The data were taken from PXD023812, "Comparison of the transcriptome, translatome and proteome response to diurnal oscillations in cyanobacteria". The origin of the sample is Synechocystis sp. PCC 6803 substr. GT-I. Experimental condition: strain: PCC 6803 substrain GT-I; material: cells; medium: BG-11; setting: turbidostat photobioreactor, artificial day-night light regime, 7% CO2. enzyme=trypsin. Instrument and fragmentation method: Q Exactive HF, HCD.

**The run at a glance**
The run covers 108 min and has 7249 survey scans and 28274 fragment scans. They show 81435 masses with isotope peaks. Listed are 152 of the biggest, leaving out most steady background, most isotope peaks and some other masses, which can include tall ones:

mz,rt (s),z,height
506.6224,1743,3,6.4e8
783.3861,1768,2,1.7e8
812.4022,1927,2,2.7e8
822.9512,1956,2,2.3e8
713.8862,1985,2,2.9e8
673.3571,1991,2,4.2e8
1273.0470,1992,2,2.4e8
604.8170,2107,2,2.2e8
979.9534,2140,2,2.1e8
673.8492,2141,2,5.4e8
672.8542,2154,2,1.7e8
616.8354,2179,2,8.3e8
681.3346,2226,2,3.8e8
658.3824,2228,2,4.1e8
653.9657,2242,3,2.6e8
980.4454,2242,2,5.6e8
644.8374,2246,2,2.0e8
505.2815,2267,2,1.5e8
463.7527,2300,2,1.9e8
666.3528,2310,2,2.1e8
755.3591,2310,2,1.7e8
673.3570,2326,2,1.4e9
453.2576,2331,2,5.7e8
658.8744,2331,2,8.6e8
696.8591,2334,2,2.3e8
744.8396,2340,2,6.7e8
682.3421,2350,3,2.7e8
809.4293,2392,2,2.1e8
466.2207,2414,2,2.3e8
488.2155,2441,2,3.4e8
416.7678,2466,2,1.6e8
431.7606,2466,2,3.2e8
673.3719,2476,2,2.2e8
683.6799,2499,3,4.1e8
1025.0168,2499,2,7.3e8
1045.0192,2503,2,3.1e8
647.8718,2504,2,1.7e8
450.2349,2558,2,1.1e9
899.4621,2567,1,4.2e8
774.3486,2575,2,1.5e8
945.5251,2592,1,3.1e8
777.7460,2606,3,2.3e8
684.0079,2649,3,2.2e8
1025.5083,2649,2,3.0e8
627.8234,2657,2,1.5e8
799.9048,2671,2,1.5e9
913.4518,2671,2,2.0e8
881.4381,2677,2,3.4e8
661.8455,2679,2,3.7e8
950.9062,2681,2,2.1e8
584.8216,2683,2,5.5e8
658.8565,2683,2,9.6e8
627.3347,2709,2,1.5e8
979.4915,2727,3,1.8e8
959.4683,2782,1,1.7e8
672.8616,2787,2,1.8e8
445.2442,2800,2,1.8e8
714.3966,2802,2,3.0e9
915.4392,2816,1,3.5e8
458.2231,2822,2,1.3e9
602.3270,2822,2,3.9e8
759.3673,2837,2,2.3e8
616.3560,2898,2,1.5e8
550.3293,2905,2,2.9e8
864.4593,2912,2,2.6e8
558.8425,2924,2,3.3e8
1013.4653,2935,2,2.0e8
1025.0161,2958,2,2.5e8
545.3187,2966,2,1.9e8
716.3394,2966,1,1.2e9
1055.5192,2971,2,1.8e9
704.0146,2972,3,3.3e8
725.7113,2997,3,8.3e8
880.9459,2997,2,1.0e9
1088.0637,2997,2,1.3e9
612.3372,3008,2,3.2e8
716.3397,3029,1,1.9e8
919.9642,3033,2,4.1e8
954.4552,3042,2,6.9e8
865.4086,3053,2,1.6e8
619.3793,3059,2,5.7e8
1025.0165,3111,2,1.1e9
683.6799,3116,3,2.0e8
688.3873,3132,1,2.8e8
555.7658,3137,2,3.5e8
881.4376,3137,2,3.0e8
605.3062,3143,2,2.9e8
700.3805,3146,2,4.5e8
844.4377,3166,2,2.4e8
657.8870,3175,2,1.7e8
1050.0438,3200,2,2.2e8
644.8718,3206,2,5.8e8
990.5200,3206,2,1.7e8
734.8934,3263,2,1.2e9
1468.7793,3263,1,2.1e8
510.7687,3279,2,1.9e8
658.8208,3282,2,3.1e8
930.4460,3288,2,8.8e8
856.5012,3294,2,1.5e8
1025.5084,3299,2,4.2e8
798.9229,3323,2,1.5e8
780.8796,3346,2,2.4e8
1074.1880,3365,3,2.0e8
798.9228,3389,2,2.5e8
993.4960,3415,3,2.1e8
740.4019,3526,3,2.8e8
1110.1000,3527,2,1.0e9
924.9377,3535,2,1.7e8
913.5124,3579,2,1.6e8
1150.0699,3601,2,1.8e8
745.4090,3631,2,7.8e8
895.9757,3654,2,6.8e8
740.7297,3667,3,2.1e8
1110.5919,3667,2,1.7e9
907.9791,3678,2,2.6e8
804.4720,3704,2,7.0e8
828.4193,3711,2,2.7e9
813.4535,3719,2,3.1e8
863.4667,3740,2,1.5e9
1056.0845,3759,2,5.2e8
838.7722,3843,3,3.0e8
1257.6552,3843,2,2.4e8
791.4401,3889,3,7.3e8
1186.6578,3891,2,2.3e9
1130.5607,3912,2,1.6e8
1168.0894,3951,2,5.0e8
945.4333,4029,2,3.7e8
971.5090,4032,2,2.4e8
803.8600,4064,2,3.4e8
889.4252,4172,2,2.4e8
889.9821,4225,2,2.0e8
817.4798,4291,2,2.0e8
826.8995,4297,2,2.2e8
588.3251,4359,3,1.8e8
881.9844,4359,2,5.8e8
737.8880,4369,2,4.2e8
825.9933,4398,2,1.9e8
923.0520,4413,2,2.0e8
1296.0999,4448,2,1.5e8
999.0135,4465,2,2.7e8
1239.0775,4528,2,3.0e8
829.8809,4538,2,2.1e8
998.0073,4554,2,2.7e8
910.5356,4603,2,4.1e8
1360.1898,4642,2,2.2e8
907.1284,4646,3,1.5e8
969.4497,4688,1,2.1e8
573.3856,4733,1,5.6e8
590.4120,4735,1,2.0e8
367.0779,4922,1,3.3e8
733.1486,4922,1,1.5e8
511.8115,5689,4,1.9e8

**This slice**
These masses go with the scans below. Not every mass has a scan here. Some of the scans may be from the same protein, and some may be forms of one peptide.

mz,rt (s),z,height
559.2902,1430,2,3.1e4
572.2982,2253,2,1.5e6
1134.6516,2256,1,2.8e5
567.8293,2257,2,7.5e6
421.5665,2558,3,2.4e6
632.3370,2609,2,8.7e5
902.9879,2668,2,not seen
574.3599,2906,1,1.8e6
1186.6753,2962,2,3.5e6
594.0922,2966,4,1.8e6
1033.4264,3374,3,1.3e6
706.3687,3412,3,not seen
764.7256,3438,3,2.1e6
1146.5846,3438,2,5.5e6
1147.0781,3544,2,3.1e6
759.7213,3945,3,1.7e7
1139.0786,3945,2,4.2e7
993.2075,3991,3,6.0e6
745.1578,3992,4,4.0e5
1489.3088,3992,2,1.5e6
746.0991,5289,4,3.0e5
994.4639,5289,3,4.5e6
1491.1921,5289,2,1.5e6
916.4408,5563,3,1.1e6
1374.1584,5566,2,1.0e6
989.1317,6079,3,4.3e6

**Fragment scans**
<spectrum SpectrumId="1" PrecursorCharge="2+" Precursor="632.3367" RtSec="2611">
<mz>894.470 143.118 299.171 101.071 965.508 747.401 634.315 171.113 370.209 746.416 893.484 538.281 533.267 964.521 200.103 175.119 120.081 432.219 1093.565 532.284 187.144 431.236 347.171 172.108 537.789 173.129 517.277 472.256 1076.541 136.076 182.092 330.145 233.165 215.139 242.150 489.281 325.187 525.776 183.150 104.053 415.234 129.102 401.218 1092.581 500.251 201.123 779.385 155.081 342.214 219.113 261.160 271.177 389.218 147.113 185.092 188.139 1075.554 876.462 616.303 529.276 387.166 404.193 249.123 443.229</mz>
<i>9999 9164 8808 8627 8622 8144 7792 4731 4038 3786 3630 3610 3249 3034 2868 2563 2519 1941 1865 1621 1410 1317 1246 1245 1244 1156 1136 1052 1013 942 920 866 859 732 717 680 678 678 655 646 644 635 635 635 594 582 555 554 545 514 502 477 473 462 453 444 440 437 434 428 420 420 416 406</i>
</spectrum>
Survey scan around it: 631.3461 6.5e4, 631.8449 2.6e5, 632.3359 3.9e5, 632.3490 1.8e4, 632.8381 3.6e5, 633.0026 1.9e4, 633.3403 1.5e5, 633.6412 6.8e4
Peak identities:
101.07  imm. Q
120.08  imm. F
143.12  a2
171.11  b2
172.11  int QA-CO
175.12  y1
187.14  int LT-CO
200.10  int QA
215.14  int LT
219.11  int AF
233.17  int FL-CO
242.15  int IQ
261.16  int FL
271.18  a3
299.17  b3
342.21  a4
347.17  int QAF
370.21  b4
432.22  y4
489.28  a5
500.25  b5-NH3
517.28  b5
533.27  y5
538.28  y10-H2O++
616.30  y6-H2O
634.32  y6
747.40  y7
876.46  y8-H2O
894.47  y8
965.51  y9
1075.55  y10-H2O
1076.54  y10-NH3
1093.57  y10
Sequences that fit:
1. GIQAFLTTGAQ(deam)R [0.90]

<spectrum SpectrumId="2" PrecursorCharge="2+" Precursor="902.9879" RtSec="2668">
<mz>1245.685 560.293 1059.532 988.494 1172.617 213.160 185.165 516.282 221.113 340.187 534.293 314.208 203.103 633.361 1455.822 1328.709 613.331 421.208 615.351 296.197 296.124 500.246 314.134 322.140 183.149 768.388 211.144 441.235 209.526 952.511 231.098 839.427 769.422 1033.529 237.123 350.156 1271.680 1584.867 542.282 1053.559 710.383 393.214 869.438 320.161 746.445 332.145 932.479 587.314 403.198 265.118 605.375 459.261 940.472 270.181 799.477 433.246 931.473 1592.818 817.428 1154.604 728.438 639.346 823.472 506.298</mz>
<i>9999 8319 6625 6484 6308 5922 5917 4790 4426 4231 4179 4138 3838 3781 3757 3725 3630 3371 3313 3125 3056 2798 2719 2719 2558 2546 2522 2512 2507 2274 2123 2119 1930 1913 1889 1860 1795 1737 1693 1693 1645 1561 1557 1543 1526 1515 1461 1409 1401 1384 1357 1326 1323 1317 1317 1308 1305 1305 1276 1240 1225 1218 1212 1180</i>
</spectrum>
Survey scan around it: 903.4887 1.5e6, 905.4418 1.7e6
Peak identities:
183.15  int PI-CO
185.17  a2
203.10  y2-H2O
211.14  int PI
213.16  b2
221.11  y2
231.10  int ET
237.12  int TY-CO
265.12  int TY
270.18  int GVL
296.20  b3-H2O
314.21  b3
320.16  int YGV
322.14  int TYG
332.15  y3-H2O
340.19  int EPI
350.16  y3
421.21  int VTYG
433.25  int YGVL
441.24  int PIET
459.26  b4-H2O
506.30  a5
516.28  b5-H2O
534.29  b5
542.28  y5-H2O
560.29  y5
615.35  b6-H2O
633.36  b6
728.44  b7-H2O
746.45  b7
799.48  b8-H2O
817.43  y7
931.47  y8
932.48  y8 M+1
988.49  y9
1059.53  y10
1154.60  y11-H2O
1172.62  y11
1245.69  b12
1271.68  y12
1328.71  y13
1455.82  b14
1584.87  b15
1592.82  y15
Sequences that fit:
1. LVTYGVLAGNKEPIETT [0.99]

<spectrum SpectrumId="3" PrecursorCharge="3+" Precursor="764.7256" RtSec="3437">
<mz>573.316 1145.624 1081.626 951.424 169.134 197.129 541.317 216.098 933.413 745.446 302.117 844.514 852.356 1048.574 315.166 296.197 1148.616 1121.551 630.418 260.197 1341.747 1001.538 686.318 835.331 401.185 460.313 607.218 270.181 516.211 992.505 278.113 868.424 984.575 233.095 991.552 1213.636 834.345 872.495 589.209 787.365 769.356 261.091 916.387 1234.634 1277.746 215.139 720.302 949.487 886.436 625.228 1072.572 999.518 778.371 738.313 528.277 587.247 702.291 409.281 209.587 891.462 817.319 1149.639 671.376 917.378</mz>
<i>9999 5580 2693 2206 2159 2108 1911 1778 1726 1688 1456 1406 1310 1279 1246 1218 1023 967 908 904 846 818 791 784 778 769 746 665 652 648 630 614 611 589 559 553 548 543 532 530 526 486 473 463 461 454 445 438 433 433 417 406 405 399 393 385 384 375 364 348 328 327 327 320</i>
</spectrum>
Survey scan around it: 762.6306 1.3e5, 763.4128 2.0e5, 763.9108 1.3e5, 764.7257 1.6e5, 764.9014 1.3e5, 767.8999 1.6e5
Peak identities:
169.13  int VP-CO
197.13  int VP
233.10  a2
260.20  y2
261.09  b2
278.11  int YN
296.20  int VPV
302.12  int PGM(ox)
315.17  int NSL
401.19  int VPGM(ox)
460.31  y4
516.21  int PGM(ox)VD
541.32  y11-CH4SO++
573.32  y11++
587.25  int PGM(ox)VDA
607.22  b5-H2O
625.23  b5
630.42  y6
671.38  y13++
720.30  b6-H2O
738.31  b6
745.45  y7
834.35  b7-H2O
835.33  b7-NH3
844.51  y8
852.36  b7
933.41  b8-H2O
951.42  b8
984.58  y10-CH4SO
991.55  y9
1048.57  y10
1081.63  y11-CH4SO
1145.62  y11
1277.75  y13-CH4SO
1341.75  y13
Sequences that fit:
1. EMYNSLNVPVPGM(ox)VDAVTVLK [0.99]

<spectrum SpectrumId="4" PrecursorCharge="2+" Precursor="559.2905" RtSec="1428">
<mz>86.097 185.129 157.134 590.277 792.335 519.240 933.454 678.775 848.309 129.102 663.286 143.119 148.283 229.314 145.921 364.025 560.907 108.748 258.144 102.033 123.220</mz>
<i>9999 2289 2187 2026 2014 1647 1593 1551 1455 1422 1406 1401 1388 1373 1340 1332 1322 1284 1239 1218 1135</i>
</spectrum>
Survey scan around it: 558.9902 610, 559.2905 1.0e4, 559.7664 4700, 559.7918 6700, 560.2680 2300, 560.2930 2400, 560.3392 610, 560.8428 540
Peak identities:
86.10  imm. L/I
129.10  y1-H2O
157.13  a2
185.13  b2
258.14  y2-H2O
519.24  y4
590.28  y5
933.45  y8
Sequences that fit:
1. IAETLAENEK [0.90]

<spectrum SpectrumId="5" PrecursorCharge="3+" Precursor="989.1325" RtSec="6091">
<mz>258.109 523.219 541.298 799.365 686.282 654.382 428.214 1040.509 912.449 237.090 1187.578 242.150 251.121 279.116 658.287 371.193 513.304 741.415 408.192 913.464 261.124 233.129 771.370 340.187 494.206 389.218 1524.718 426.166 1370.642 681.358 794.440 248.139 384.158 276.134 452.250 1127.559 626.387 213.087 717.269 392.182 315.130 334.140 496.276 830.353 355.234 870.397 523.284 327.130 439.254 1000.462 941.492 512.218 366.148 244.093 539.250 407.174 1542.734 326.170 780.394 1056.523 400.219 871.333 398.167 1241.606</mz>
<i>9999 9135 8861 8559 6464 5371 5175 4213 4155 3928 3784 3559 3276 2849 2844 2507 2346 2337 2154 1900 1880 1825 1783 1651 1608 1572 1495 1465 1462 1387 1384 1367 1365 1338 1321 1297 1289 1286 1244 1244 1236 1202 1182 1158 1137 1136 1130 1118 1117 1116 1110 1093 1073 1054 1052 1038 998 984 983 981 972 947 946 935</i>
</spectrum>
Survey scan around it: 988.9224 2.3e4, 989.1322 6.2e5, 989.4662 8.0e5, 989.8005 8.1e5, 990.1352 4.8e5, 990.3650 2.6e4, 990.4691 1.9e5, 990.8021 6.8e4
Peak identities:
237.09  y2
242.15  int ALG
258.11  b3
315.13  int ANE
355.23  int IIQ
366.15  y3-H2O
371.19  b4
384.16  y3
389.22  int IQF
392.18  int DYI
400.22  a5
407.17  int QFM
408.19  int PYF
426.17  int YFD
428.21  b5
494.21  y4-H2O
512.22  y4
513.30  a6
523.22  int PYFD
523.28  b6-H2O
539.25  int FDYI
541.30  b6
626.39  a7
654.38  b7
686.28  int PYFDY
741.42  b8
794.44  b9-H2O
799.37  int PYFDYI
941.49  b10
1056.52  b11
1127.56  b12
1241.61  b13
1370.64  b14
1524.72  b16-H2O
1542.73  b16
Sequences that fit:
1. DAALGLLSAEDANETAPYFDYIIQFMS [0.99]

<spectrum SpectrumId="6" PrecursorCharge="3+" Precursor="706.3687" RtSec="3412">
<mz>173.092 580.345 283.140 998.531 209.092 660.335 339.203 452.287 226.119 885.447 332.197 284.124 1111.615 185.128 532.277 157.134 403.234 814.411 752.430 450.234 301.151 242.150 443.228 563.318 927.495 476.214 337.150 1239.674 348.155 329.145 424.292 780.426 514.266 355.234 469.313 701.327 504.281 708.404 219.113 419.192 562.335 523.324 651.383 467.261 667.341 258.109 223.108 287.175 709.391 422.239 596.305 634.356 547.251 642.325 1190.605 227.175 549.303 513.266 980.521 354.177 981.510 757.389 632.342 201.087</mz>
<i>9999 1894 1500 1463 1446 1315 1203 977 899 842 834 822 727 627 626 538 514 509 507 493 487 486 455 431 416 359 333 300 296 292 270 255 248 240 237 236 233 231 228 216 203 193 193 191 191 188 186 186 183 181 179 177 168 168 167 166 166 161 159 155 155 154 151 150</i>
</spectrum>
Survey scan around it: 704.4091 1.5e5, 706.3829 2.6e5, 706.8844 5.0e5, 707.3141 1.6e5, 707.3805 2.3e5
Peak identities:
173.09  b2
419.19  y3
513.27  b5
701.33  b7
814.41  b8
927.50  b9
1190.61  y10
Sequences that fit:
1. TADKPGMIIPVEISVFEDR [0.90]

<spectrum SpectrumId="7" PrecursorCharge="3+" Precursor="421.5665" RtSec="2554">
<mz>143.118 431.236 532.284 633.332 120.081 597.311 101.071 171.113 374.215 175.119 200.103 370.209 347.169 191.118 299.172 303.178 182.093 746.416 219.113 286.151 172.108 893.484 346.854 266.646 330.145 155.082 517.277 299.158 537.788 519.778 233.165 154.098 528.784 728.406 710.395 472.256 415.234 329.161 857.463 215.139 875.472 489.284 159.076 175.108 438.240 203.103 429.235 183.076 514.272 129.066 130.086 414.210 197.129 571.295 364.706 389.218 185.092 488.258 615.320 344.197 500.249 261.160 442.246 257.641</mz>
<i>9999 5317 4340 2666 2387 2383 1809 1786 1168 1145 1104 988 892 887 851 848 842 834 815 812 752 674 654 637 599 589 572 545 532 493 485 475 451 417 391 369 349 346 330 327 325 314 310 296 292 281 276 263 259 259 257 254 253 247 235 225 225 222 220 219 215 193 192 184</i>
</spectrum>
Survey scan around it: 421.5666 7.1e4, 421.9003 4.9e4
Compared with scan 1, the neutral mass is about 0.98 Da lighter. Shared peaks include scan 1's b2, b3, b4, b5 and y1. Shifted by that mass: scan 1's y4 to 431.24, y5 to 532.28, y6 to 633.33, y7 to 746.42, y8 to 893.48.
Peak identities:
101.07  imm. Q
120.08  imm. F
129.07  int GA
143.12  a2
159.08  int TG
171.11  b2
172.11  int QA-CO
175.11  int TT-CO
175.12  y1
185.09  int TT-H2O
191.12  int AF-CO
197.13  int LT-H2O
200.10  int QA
203.10  int TT
215.14  int LT
219.11  int AF
233.17  int FL-CO
257.64  y5-H2O++
261.16  int FL
266.65  y5++
286.15  y2-NH3
299.17  b3
303.18  y2
347.17  int QAF
364.71  y7-H2O++
370.21  b4
374.22  y3
414.21  y4-NH3
431.24  y4
438.24  y8-H2O++
489.28  a5
500.25  b5-NH3
514.27  y5-H2O
517.28  b5
532.28  y5
537.79  y10-H2O++
615.32  y6-H2O
633.33  y6
728.41  y7-H2O
746.42  y7
875.47  y8-H2O
893.48  y8
Sequences that fit:
1. GIQAFLTTGAQR [0.99]

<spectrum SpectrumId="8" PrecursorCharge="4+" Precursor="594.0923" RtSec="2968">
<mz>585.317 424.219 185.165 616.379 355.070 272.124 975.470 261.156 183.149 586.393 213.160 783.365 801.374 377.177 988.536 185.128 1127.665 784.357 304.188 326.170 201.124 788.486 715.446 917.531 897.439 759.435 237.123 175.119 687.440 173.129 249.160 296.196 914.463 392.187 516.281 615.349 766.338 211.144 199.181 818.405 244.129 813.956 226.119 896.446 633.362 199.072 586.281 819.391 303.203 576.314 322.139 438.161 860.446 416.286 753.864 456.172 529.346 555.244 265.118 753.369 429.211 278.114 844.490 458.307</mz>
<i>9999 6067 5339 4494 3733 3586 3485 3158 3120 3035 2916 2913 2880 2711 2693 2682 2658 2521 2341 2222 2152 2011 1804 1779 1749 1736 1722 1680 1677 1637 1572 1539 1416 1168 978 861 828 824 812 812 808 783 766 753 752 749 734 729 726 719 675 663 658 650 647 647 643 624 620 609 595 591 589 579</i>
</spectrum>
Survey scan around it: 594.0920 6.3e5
Peak identities:
185.17  a2
213.16  b2
296.20  b3-H2O
303.20  y3
322.14  int TYG
416.29  y4
429.21  int GNKE
516.28  b5-H2O
586.39  y6
615.35  b6-H2O
633.36  b6
687.44  y7
788.49  y8
813.96  y16++
917.53  y9
1127.67  y11
Sequences that fit:
1. LVTYGVLAGNKEPIETTGLIGVK isolated at M+1 [0.99]

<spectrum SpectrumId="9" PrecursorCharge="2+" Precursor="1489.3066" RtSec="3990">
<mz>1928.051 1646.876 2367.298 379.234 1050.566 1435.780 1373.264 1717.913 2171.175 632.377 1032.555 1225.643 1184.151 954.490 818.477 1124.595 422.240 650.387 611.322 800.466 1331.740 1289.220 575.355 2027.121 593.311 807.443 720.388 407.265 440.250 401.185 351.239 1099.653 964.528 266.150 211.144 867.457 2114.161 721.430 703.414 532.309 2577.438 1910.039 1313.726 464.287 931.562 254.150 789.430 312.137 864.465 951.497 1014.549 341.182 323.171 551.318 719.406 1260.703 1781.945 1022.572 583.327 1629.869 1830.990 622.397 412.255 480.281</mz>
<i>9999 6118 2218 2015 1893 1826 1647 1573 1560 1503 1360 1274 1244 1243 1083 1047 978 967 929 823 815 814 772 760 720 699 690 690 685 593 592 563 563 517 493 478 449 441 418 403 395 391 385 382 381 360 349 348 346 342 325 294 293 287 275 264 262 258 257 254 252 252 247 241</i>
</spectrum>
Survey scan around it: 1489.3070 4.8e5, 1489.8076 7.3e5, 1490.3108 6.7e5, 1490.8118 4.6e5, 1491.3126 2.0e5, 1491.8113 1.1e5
Peak identities:
211.14  int PL
254.15  int PVG
266.15  int PAP
312.14  b3-H2O
341.18  int PVGS
379.23  int PAPL
401.19  b4
407.27  int PLPV
422.24  int PNPI
440.25  int PVGSV
464.29  int PLPVG
532.31  y6
551.32  int PLPVGS
575.36  int PAPLPV
583.33  a6
593.31  b6-H2O
611.32  b6
720.39  y8
789.43  b8-H2O
807.44  b8
864.47  b9
867.46  y9
951.50  b10
954.49  y10
964.53  y20++
1022.57  a11
1032.56  b11-H2O
1050.57  b11
1124.60  y12
1184.15  y25++
1225.64  y13
1260.70  b13
1289.22  y27++
1313.73  b14-H2O
1331.74  b14
1373.26  y29++
1435.78  y15
1646.88  y17
1717.91  y18
1830.99  y19
1910.04  y20-H2O
1928.05  y20
2027.12  y21
2114.16  y22
2171.18  y23
2367.30  y25
2577.44  y27
Sequences that fit:
1. MTPAPLPVGSVPLAPNPITGLSFSTGGSAIK [0.99]

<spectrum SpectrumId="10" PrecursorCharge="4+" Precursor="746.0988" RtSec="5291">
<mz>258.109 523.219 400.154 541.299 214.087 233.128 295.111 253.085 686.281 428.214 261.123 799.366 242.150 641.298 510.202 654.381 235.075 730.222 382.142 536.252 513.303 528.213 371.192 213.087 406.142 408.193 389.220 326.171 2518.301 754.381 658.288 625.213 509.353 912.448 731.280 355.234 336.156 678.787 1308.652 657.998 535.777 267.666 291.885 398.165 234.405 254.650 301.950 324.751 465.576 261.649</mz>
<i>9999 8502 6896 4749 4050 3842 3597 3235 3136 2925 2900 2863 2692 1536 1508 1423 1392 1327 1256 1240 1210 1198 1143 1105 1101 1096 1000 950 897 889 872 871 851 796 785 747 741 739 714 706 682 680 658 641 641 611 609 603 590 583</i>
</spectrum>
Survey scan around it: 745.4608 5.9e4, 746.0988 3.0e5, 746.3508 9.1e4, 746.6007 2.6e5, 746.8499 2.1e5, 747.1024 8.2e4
Relative to scan 5, this peptide measures about 15.99 Da heavier. Shared peaks include scan 5's b3, b4, b5, b6 and b7. Moved by the same mass: scan 5's y2 to 253.09, y3 to 400.15, y4 to 528.21.
Peak identities:
233.13  int PY-CO
235.08  y2-H2O
242.15  int IQ
253.09  y2
258.11  b3
261.12  int PY
295.11  int FM(ox)
336.16  y3-CH4SO
355.23  int IIQ
371.19  b4
382.14  y3-H2O
389.22  int IQF
400.15  y3
408.19  int PYF
428.21  b5
510.20  y4-H2O
513.30  a6
523.22  int PYFD
528.21  y4
536.25  int IQFM(ox)
541.30  b6
641.30  y5
654.38  b7
686.28  int PYFDY
754.38  y6
799.37  int PYFDYI
Sequences that fit:
1. DAALGLLSAEDANETAPYFDYIIQFM(ox)S [0.90]

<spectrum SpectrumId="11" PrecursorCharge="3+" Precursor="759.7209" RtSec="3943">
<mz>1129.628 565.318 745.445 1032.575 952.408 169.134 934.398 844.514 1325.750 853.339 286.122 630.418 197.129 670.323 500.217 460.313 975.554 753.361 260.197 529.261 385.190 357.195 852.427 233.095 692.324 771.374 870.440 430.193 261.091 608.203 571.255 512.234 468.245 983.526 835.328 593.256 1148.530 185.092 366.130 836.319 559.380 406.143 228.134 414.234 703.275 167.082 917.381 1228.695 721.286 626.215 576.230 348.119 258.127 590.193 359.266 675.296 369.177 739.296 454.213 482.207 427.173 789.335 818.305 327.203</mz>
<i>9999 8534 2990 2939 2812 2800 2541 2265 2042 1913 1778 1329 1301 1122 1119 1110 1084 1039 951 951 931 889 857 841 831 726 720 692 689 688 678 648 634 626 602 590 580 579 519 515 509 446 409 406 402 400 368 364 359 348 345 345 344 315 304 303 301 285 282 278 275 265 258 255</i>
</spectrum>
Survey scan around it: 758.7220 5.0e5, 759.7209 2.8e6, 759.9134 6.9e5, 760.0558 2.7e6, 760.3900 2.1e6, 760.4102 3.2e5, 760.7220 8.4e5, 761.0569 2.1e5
Against scan 3, this peptide measures about 15.01 Da lighter. Shared peaks include scan 3's b2, y2, y4, y6, y7 and y8.
Peak identities:
169.13  int VP-CO
197.13  int VP
228.13  int LN
233.10  a2
260.20  y2
261.09  b2
286.12  int PGM
327.20  int LNV
348.12  int YN(deam)S-H2O
359.27  y3
366.13  int YN(deam)S
385.19  int VPGM
406.14  b3-H2O
414.23  int SLNV
430.19  int N(deam)SLN
460.31  y4
500.22  int PGMVD
559.38  y5
565.32  y11++
571.26  int PGMVDA
608.20  b5-H2O
626.22  b5
630.42  y6
721.29  b6-H2O
739.30  b6
745.45  y7
835.33  b7-H2O
836.32  b7-NH3
844.51  y8
853.34  b7
934.40  b8-H2O
952.41  b8
975.55  y9
1032.58  y10
1129.63  y11
1148.53  b10
1228.70  y12
1325.75  y13
Sequences that fit:
1. EMYN(deam)SLNVPVPGMVDAVTVLK [0.95]

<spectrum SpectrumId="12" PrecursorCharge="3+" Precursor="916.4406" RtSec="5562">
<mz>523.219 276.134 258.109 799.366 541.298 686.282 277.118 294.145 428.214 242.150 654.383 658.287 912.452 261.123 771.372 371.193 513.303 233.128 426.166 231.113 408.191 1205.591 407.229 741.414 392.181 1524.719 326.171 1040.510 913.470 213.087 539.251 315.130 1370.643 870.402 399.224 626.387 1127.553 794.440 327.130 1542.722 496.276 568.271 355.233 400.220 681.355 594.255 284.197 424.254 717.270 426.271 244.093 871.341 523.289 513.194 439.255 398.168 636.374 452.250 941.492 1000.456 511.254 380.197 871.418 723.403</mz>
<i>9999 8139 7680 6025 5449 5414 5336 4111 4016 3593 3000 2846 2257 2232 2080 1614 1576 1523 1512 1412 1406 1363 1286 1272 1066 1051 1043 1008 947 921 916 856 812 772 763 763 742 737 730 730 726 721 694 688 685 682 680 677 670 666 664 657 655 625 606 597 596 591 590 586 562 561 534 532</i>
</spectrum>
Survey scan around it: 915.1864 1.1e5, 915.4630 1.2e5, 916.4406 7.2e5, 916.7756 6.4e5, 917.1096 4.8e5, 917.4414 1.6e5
Compared with scan 5, the neutral mass is about 218.08 Da lighter. The peaks in common include scan 5's b5, b6, b7, b8, b10, b12, b14 and b16. Moved by the same mass: scan 5's y4 to 294.15 (y2 here).
Peak identities:
242.15  int ALG
258.11  b3
276.13  y2-H2O
277.12  y2-NH3
284.20  int LGL
294.15  y2
315.13  int ANE
355.23  int IIQ
371.19  b4
392.18  int DYI
400.22  a5
407.23  y3
408.19  int PYF
426.17  int YFD
428.21  b5
513.30  a6
523.22  int PYFD
523.29  b6-H2O
539.25  int FDYI
541.30  b6
626.39  a7
636.37  b7-H2O
654.38  b7
686.28  int PYFDY
723.40  b8-H2O
741.41  b8
794.44  b9-H2O
799.37  int PYFDYI
941.49  b10
1127.55  b12
1205.59  y9
1370.64  b14
1524.72  b16-H2O
1542.72  b16
Sequences that fit:
1. DAALGLLSAEDANETAPYFDYIIQF [0.99]

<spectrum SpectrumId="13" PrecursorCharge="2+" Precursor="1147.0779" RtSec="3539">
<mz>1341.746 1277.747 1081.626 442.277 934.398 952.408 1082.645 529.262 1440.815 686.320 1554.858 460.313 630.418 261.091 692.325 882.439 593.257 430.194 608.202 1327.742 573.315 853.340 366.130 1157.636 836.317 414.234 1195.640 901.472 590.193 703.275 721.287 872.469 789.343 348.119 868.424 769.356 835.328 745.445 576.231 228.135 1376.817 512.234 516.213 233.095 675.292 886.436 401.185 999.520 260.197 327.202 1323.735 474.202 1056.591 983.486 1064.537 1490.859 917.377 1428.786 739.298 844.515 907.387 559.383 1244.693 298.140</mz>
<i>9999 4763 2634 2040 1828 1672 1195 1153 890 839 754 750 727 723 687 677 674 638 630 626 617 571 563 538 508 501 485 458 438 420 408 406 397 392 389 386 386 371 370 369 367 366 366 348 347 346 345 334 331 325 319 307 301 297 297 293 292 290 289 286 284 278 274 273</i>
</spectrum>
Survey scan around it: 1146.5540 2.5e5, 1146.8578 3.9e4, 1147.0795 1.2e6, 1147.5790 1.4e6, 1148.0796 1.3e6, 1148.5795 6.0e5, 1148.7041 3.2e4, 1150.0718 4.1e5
Against scan 3, this peptide measures about 0.99 Da heavier. Recurring here: scan 3's b2, y2, y4, y6, y7, y8, y11++ and y13. Shifted by that mass: scan 3's b6 to 739.30, b7 to 853.34, b8 to 952.41.
Peak identities:
228.14  int LN
233.10  a2
260.20  y2
261.09  b2
327.20  int LNV
348.12  int YN(deam)S-H2O
366.13  int YN(deam)S
401.19  int VPGM(ox)
414.23  int SLNV
430.19  int N(deam)SLN
460.31  y4
516.21  int PGM(ox)VD
559.38  y5
573.32  y11++
608.20  b5-H2O
630.42  y6
721.29  b6-H2O
739.30  b6
745.45  y7
835.33  b7-H2O
836.32  b7-NH3
844.52  y8
853.34  b7
934.40  b8-H2O
952.41  b8
1081.63  y11-CH4SO
1244.69  y12
1277.75  y13-CH4SO
1323.74  y13-H2O
1341.75  y13
1376.82  y14-CH4SO
1440.82  y14
1490.86  y15-CH4SO
1554.86  y15
Sequences that fit:
1. EMYN(deam)SLNVPVPGM(ox)VDAVTVLK [0.90]

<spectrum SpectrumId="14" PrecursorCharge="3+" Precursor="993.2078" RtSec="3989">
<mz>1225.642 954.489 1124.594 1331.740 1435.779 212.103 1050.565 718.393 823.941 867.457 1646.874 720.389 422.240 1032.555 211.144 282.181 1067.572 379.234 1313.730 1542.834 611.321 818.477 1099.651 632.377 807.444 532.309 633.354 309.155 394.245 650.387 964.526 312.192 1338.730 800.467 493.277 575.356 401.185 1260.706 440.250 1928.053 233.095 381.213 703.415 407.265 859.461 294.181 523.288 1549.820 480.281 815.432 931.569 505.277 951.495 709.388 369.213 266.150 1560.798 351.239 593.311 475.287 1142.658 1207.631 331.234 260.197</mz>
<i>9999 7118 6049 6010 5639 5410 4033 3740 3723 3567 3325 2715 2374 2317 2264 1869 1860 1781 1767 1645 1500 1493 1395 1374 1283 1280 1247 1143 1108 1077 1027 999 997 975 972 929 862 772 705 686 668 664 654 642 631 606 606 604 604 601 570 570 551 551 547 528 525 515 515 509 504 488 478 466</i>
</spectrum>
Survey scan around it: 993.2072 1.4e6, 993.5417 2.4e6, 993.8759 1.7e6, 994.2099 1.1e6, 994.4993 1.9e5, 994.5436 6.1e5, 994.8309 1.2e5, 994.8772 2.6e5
The same neutral mass as scan 9, at another charge and at about the same time. Recurring here: scan 9's y9, y10, y12, y13, y15, y17, y20 and y20++.
Peak identities:
211.14  int PL
212.10  int PN
233.10  b2
260.20  y2
266.15  int PAP
282.18  int APL
294.18  int PIT-H2O
309.16  int PNP
312.19  int PIT
331.23  y3
369.21  int PITG
379.23  int PAPL
401.19  b4
407.27  int PLPV
422.24  int PNPI
440.25  int PVGSV
475.29  y5
493.28  int PLAPN
523.29  int PNPIT
532.31  y6
575.36  int PAPLPV
593.31  b6-H2O
611.32  b6
633.35  y7
709.39  y15-H2O++
718.39  y15++
720.39  y8
807.44  b8
815.43  y17-NH3++
823.94  y17++
859.46  y18++
867.46  y9
951.50  b10
954.49  y10
964.53  y20++
1032.56  b11-H2O
1050.57  b11
1067.57  y11
1124.59  y12
1207.63  y13-H2O
1225.64  y13
1260.71  b13
1313.73  b14-H2O
1331.74  b14
1338.73  y14
1435.78  y15
1542.83  b16
1549.82  y16
1646.87  y17
1928.05  y20
Sequences that fit:
1. MTPAPLPVGSVPLAPNPITGLSFSTGGSAIK [0.99]

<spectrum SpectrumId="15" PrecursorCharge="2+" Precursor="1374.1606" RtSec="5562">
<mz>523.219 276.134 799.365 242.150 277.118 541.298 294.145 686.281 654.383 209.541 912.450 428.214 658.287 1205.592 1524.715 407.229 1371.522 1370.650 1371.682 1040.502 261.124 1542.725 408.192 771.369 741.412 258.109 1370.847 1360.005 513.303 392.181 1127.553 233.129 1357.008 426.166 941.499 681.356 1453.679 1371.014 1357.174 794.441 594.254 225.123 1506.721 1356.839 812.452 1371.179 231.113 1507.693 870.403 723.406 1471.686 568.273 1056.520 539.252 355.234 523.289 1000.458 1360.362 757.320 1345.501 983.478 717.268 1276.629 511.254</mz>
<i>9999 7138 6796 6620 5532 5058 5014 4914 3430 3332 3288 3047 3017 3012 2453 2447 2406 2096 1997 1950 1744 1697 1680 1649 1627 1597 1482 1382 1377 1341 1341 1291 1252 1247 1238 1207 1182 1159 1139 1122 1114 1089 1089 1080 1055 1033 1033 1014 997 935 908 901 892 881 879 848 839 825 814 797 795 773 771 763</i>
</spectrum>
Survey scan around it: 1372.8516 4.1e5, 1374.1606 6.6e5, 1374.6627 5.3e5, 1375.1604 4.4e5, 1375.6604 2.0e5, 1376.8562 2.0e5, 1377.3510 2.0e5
The same neutral mass as scan 12, in a different charge state and at about the same time. Shared peaks include scan 12's b8, b10, b12, b14, b16, y2, y3 and y9.
Peak identities:
242.15  int ALG
258.11  b3
276.13  y2-H2O
277.12  y2-NH3
294.15  y2
355.23  int IIQ
392.18  int DYI
407.23  y3
408.19  int PYF
426.17  int YFD
428.21  b5
513.30  a6
523.22  int PYFD
523.29  b6-H2O
539.25  int FDYI
541.30  b6
654.38  b7
686.28  int PYFDY
723.41  b8-H2O
741.41  b8
794.44  b9-H2O
799.37  int PYFDYI
812.45  b9
941.50  b10
1056.52  b11
1127.55  b12
1205.59  y9
1276.63  y10
1370.65  b14
1453.68  b15-H2O
1471.69  b15
1506.72  y12
1524.72  b16-H2O
1542.73  b16
Sequences that fit:
1. DAALGLLSAEDANETAPYFDYIIQF [0.99]

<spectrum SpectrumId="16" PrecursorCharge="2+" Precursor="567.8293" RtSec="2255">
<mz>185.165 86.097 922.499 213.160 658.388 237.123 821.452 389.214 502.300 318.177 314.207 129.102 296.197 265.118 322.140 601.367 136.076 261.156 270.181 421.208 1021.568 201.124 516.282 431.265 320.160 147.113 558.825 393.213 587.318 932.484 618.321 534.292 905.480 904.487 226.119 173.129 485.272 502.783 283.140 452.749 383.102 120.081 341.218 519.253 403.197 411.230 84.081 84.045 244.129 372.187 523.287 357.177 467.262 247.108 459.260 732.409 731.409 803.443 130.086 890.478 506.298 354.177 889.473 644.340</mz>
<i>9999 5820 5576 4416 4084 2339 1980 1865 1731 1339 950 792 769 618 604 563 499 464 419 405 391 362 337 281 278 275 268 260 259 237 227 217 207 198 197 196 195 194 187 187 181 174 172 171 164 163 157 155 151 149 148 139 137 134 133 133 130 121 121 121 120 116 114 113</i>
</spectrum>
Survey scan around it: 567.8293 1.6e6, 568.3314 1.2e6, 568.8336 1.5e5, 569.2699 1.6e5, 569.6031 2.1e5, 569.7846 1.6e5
Relative to scan 2, the neutral mass is about 670.32 Da lighter. Shared peaks include scan 2's b2, b3 and b5. Moved by the same mass: scan 2's y7 to 147.11 (y1 here), y8 to 261.16 (y2 here), y9 to 318.18 (y3 here), y10 to 389.21 (y4 here), y11 to 502.30 (y5 here).
Peak identities:
84.08  imm. K-NH3
86.10  imm. L/I
129.10  y1-H2O
130.09  y1-NH3
136.08  imm. Y
147.11  y1
173.13  int VT-CO
185.17  a2
201.12  int VT
213.16  b2
237.12  int TY-CO
244.13  y2-NH3
247.11  int TY-H2O
261.16  y2
265.12  int TY
270.18  int GVL
296.20  b3-H2O
314.21  b3
318.18  y3
320.16  int YGV
322.14  int TYG
341.22  int GVLA
372.19  y4-NH3
389.21  y4
411.23  y8++
421.21  int VTYG
452.75  y9-H2O++
459.26  b4-H2O
485.27  y5-NH3
502.30  y5
506.30  a5
516.28  b5-H2O
534.29  b5
558.83  parent-H2O++
601.37  y6
658.39  y7
821.45  y8
904.49  y9-H2O
905.48  y9-NH3
922.50  y9
1021.57  y10
Sequences that fit:
1. LVTYGVLAGNK [0.99]

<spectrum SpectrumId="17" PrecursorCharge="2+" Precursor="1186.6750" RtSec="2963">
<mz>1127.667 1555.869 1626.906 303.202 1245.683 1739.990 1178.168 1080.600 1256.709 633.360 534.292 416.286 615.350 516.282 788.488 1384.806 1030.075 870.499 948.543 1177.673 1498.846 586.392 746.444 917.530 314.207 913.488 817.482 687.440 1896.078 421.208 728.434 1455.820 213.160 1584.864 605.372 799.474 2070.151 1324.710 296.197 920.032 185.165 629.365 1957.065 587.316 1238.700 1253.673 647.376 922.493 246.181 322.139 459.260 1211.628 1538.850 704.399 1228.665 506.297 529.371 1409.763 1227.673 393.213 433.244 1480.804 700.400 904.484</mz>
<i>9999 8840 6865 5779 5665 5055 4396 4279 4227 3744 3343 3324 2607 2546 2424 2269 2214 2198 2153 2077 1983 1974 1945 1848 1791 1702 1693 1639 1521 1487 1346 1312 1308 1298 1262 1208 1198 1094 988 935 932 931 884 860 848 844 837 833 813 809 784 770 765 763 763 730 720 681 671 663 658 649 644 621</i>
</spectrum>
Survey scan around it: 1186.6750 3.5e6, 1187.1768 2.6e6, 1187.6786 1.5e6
Against scan 2, the neutral mass is about 567.37 Da heavier. Recurring here: scan 2's b2, b3, b5, b6, b7, b12, b14 and b15. Moved by the same mass: that scan's y2 to 788.49 (y8 here), y3 to 917.53 (y9 here), y5 to 1127.67 (y11 here), y7 to 1384.81 (y13 here), y8 to 1498.85 (y14 here).
Peak identities:
185.17  a2
213.16  b2
246.18  y2
296.20  b3-H2O
303.20  y3
314.21  b3
322.14  int TYG
416.29  y4
421.21  int VTYG
433.24  int YGVL
459.26  b4-H2O
506.30  a5
516.28  b5-H2O
529.37  y5
534.29  b5
586.39  y6
615.35  b6-H2O
633.36  b6
687.44  y7
728.43  b7-H2O
746.44  b7
788.49  y8
799.47  b8-H2O
817.48  b8
870.50  y17++
913.49  b18-H2O++
917.53  y9
920.03  y18++
922.49  b18++
948.54  y19++
1030.08  y20++
1080.60  y21++
1127.67  y11
1177.67  parent-H2O++
1178.17  parent-NH3++
1227.67  b12-H2O
1228.67  b12-NH3
1238.70  y12-H2O
1245.68  b12
1256.71  y12
1384.81  y13
1455.82  b14
1498.85  y14
1538.85  y15-NH3
1555.87  y15
1584.86  b15
1626.91  y16
1739.99  y17
1896.08  y19
1957.07  b19
2070.15  b20
Sequences that fit:
1. LVTYGVLAGNKEPIETTGLIGVK [0.99]

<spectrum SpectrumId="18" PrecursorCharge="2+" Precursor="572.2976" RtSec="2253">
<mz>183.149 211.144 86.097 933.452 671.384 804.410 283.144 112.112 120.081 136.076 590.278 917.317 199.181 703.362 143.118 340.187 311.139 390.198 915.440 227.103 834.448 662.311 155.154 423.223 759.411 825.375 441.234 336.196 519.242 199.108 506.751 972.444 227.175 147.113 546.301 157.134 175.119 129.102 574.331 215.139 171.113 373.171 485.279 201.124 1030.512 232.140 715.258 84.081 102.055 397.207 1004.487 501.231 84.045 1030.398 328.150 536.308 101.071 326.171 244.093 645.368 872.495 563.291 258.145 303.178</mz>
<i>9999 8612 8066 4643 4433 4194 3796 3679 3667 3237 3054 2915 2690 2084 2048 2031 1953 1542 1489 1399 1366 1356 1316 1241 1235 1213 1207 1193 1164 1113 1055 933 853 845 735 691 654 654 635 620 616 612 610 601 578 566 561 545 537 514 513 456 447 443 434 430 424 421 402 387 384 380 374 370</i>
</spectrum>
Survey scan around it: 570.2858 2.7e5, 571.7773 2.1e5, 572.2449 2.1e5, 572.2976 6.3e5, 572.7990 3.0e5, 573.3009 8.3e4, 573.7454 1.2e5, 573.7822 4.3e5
Relative to scan 4, this peptide measures about 26.01 Da heavier. The peaks in common include scan 4's y4, y5 and y8. Moved by the same mass: that scan's b2 to 211.14.
Peak identities:
84.05  imm. E-H2O
84.08  imm. K-NH3
86.10  imm. L/I
102.06  imm. E
112.11  a1
129.10  y1-H2O
147.11  y1
183.15  a2
211.14  b2
215.14  int TL
244.09  int EN
258.15  y2-H2O
340.19  b3
373.17  y3-NH3
390.20  y3
423.22  b4-H2O
441.23  b4
501.23  y4-H2O
519.24  y4
536.31  b5-H2O
563.29  parent-H2O++
590.28  y5
703.36  y6
804.41  y7
915.44  y8-H2O
933.45  y8
1004.49  y9
Sequences that fit:
1. (+26)-IAETLAENEK [0.85]

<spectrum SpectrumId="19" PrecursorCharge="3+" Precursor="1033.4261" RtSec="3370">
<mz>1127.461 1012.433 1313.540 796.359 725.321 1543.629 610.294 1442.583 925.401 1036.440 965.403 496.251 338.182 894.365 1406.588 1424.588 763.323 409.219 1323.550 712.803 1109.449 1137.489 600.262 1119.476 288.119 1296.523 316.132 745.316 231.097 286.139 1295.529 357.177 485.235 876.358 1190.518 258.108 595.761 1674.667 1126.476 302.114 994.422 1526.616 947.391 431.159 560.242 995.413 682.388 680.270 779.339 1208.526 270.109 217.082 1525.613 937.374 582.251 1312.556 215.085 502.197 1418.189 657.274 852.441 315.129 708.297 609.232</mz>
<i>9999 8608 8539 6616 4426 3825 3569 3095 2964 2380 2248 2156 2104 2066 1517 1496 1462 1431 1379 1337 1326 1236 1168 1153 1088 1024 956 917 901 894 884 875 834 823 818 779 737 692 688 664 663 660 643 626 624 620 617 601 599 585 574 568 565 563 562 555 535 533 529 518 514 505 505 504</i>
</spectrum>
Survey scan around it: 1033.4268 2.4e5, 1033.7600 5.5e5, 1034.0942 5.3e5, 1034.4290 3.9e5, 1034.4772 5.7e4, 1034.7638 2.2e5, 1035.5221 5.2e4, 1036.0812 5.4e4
Peak identities: none
Sequences that fit: unidentified

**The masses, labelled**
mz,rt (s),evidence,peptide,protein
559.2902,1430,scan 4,IAETLAENEK,apcD
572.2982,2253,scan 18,(+26)-IAETLAENEK,apcD
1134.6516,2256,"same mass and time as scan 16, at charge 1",LVTYGVLAGNK,apcD
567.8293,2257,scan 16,LVTYGVLAGNK,apcD
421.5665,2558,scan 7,GIQAFLTTGAQR,apcD
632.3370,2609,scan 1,GIQAFLTTGAQ(deam)R,apcD
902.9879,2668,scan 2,LVTYGVLAGNKEPIETT,apcD
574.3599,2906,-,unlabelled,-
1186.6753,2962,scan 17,LVTYGVLAGNKEPIETTGLIGVK,apcD
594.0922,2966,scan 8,LVTYGVLAGNKEPIETTGLIGVK isolated at M+1,apcD
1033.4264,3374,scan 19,unlabelled,-
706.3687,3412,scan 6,TADKPGMIIPVEISVFEDR,rplK
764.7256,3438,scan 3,EMYNSLNVPVPGM(ox)VDAVTVLK,apcD
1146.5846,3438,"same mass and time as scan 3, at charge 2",EMYNSLNVPVPGM(ox)VDAVTVLK,apcD
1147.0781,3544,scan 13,EMYN(deam)SLNVPVPGM(ox)VDAVTVLK,apcD
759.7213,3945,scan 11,EMYN(deam)SLNVPVPGMVDAVTVLK,apcD
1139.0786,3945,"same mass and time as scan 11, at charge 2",EMYN(deam)SLNVPVPGMVDAVTVLK,apcD
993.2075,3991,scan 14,MTPAPLPVGSVPLAPNPITGLSFSTGGSAIK,Slr1406 protein (P73592)
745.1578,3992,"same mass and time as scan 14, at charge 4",MTPAPLPVGSVPLAPNPITGLSFSTGGSAIK,Slr1406 protein (P73592)
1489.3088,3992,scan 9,MTPAPLPVGSVPLAPNPITGLSFSTGGSAIK,Slr1406 protein (P73592)
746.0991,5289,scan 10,DAALGLLSAEDANETAPYFDYIIQFM(ox)S,apcD
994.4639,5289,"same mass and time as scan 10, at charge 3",DAALGLLSAEDANETAPYFDYIIQFM(ox)S,apcD
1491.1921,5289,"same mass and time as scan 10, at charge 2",DAALGLLSAEDANETAPYFDYIIQFM(ox)S,apcD
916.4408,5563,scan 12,DAALGLLSAEDANETAPYFDYIIQF,apcD
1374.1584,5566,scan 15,DAALGLLSAEDANETAPYFDYIIQF,apcD
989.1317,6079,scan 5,DAALGLLSAEDANETAPYFDYIIQFMS,apcD

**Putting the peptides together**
- Scans 1, 2, 3, 4, 5, 7, 8, 10, 11, 12, 13, 15, 16, 17 and 18: 8 peptides of Allophycocyanin subunit alpha-B (apcD, P72870). These scans cover residues 25-36, 39-48 and 91-161 of its 161 residues.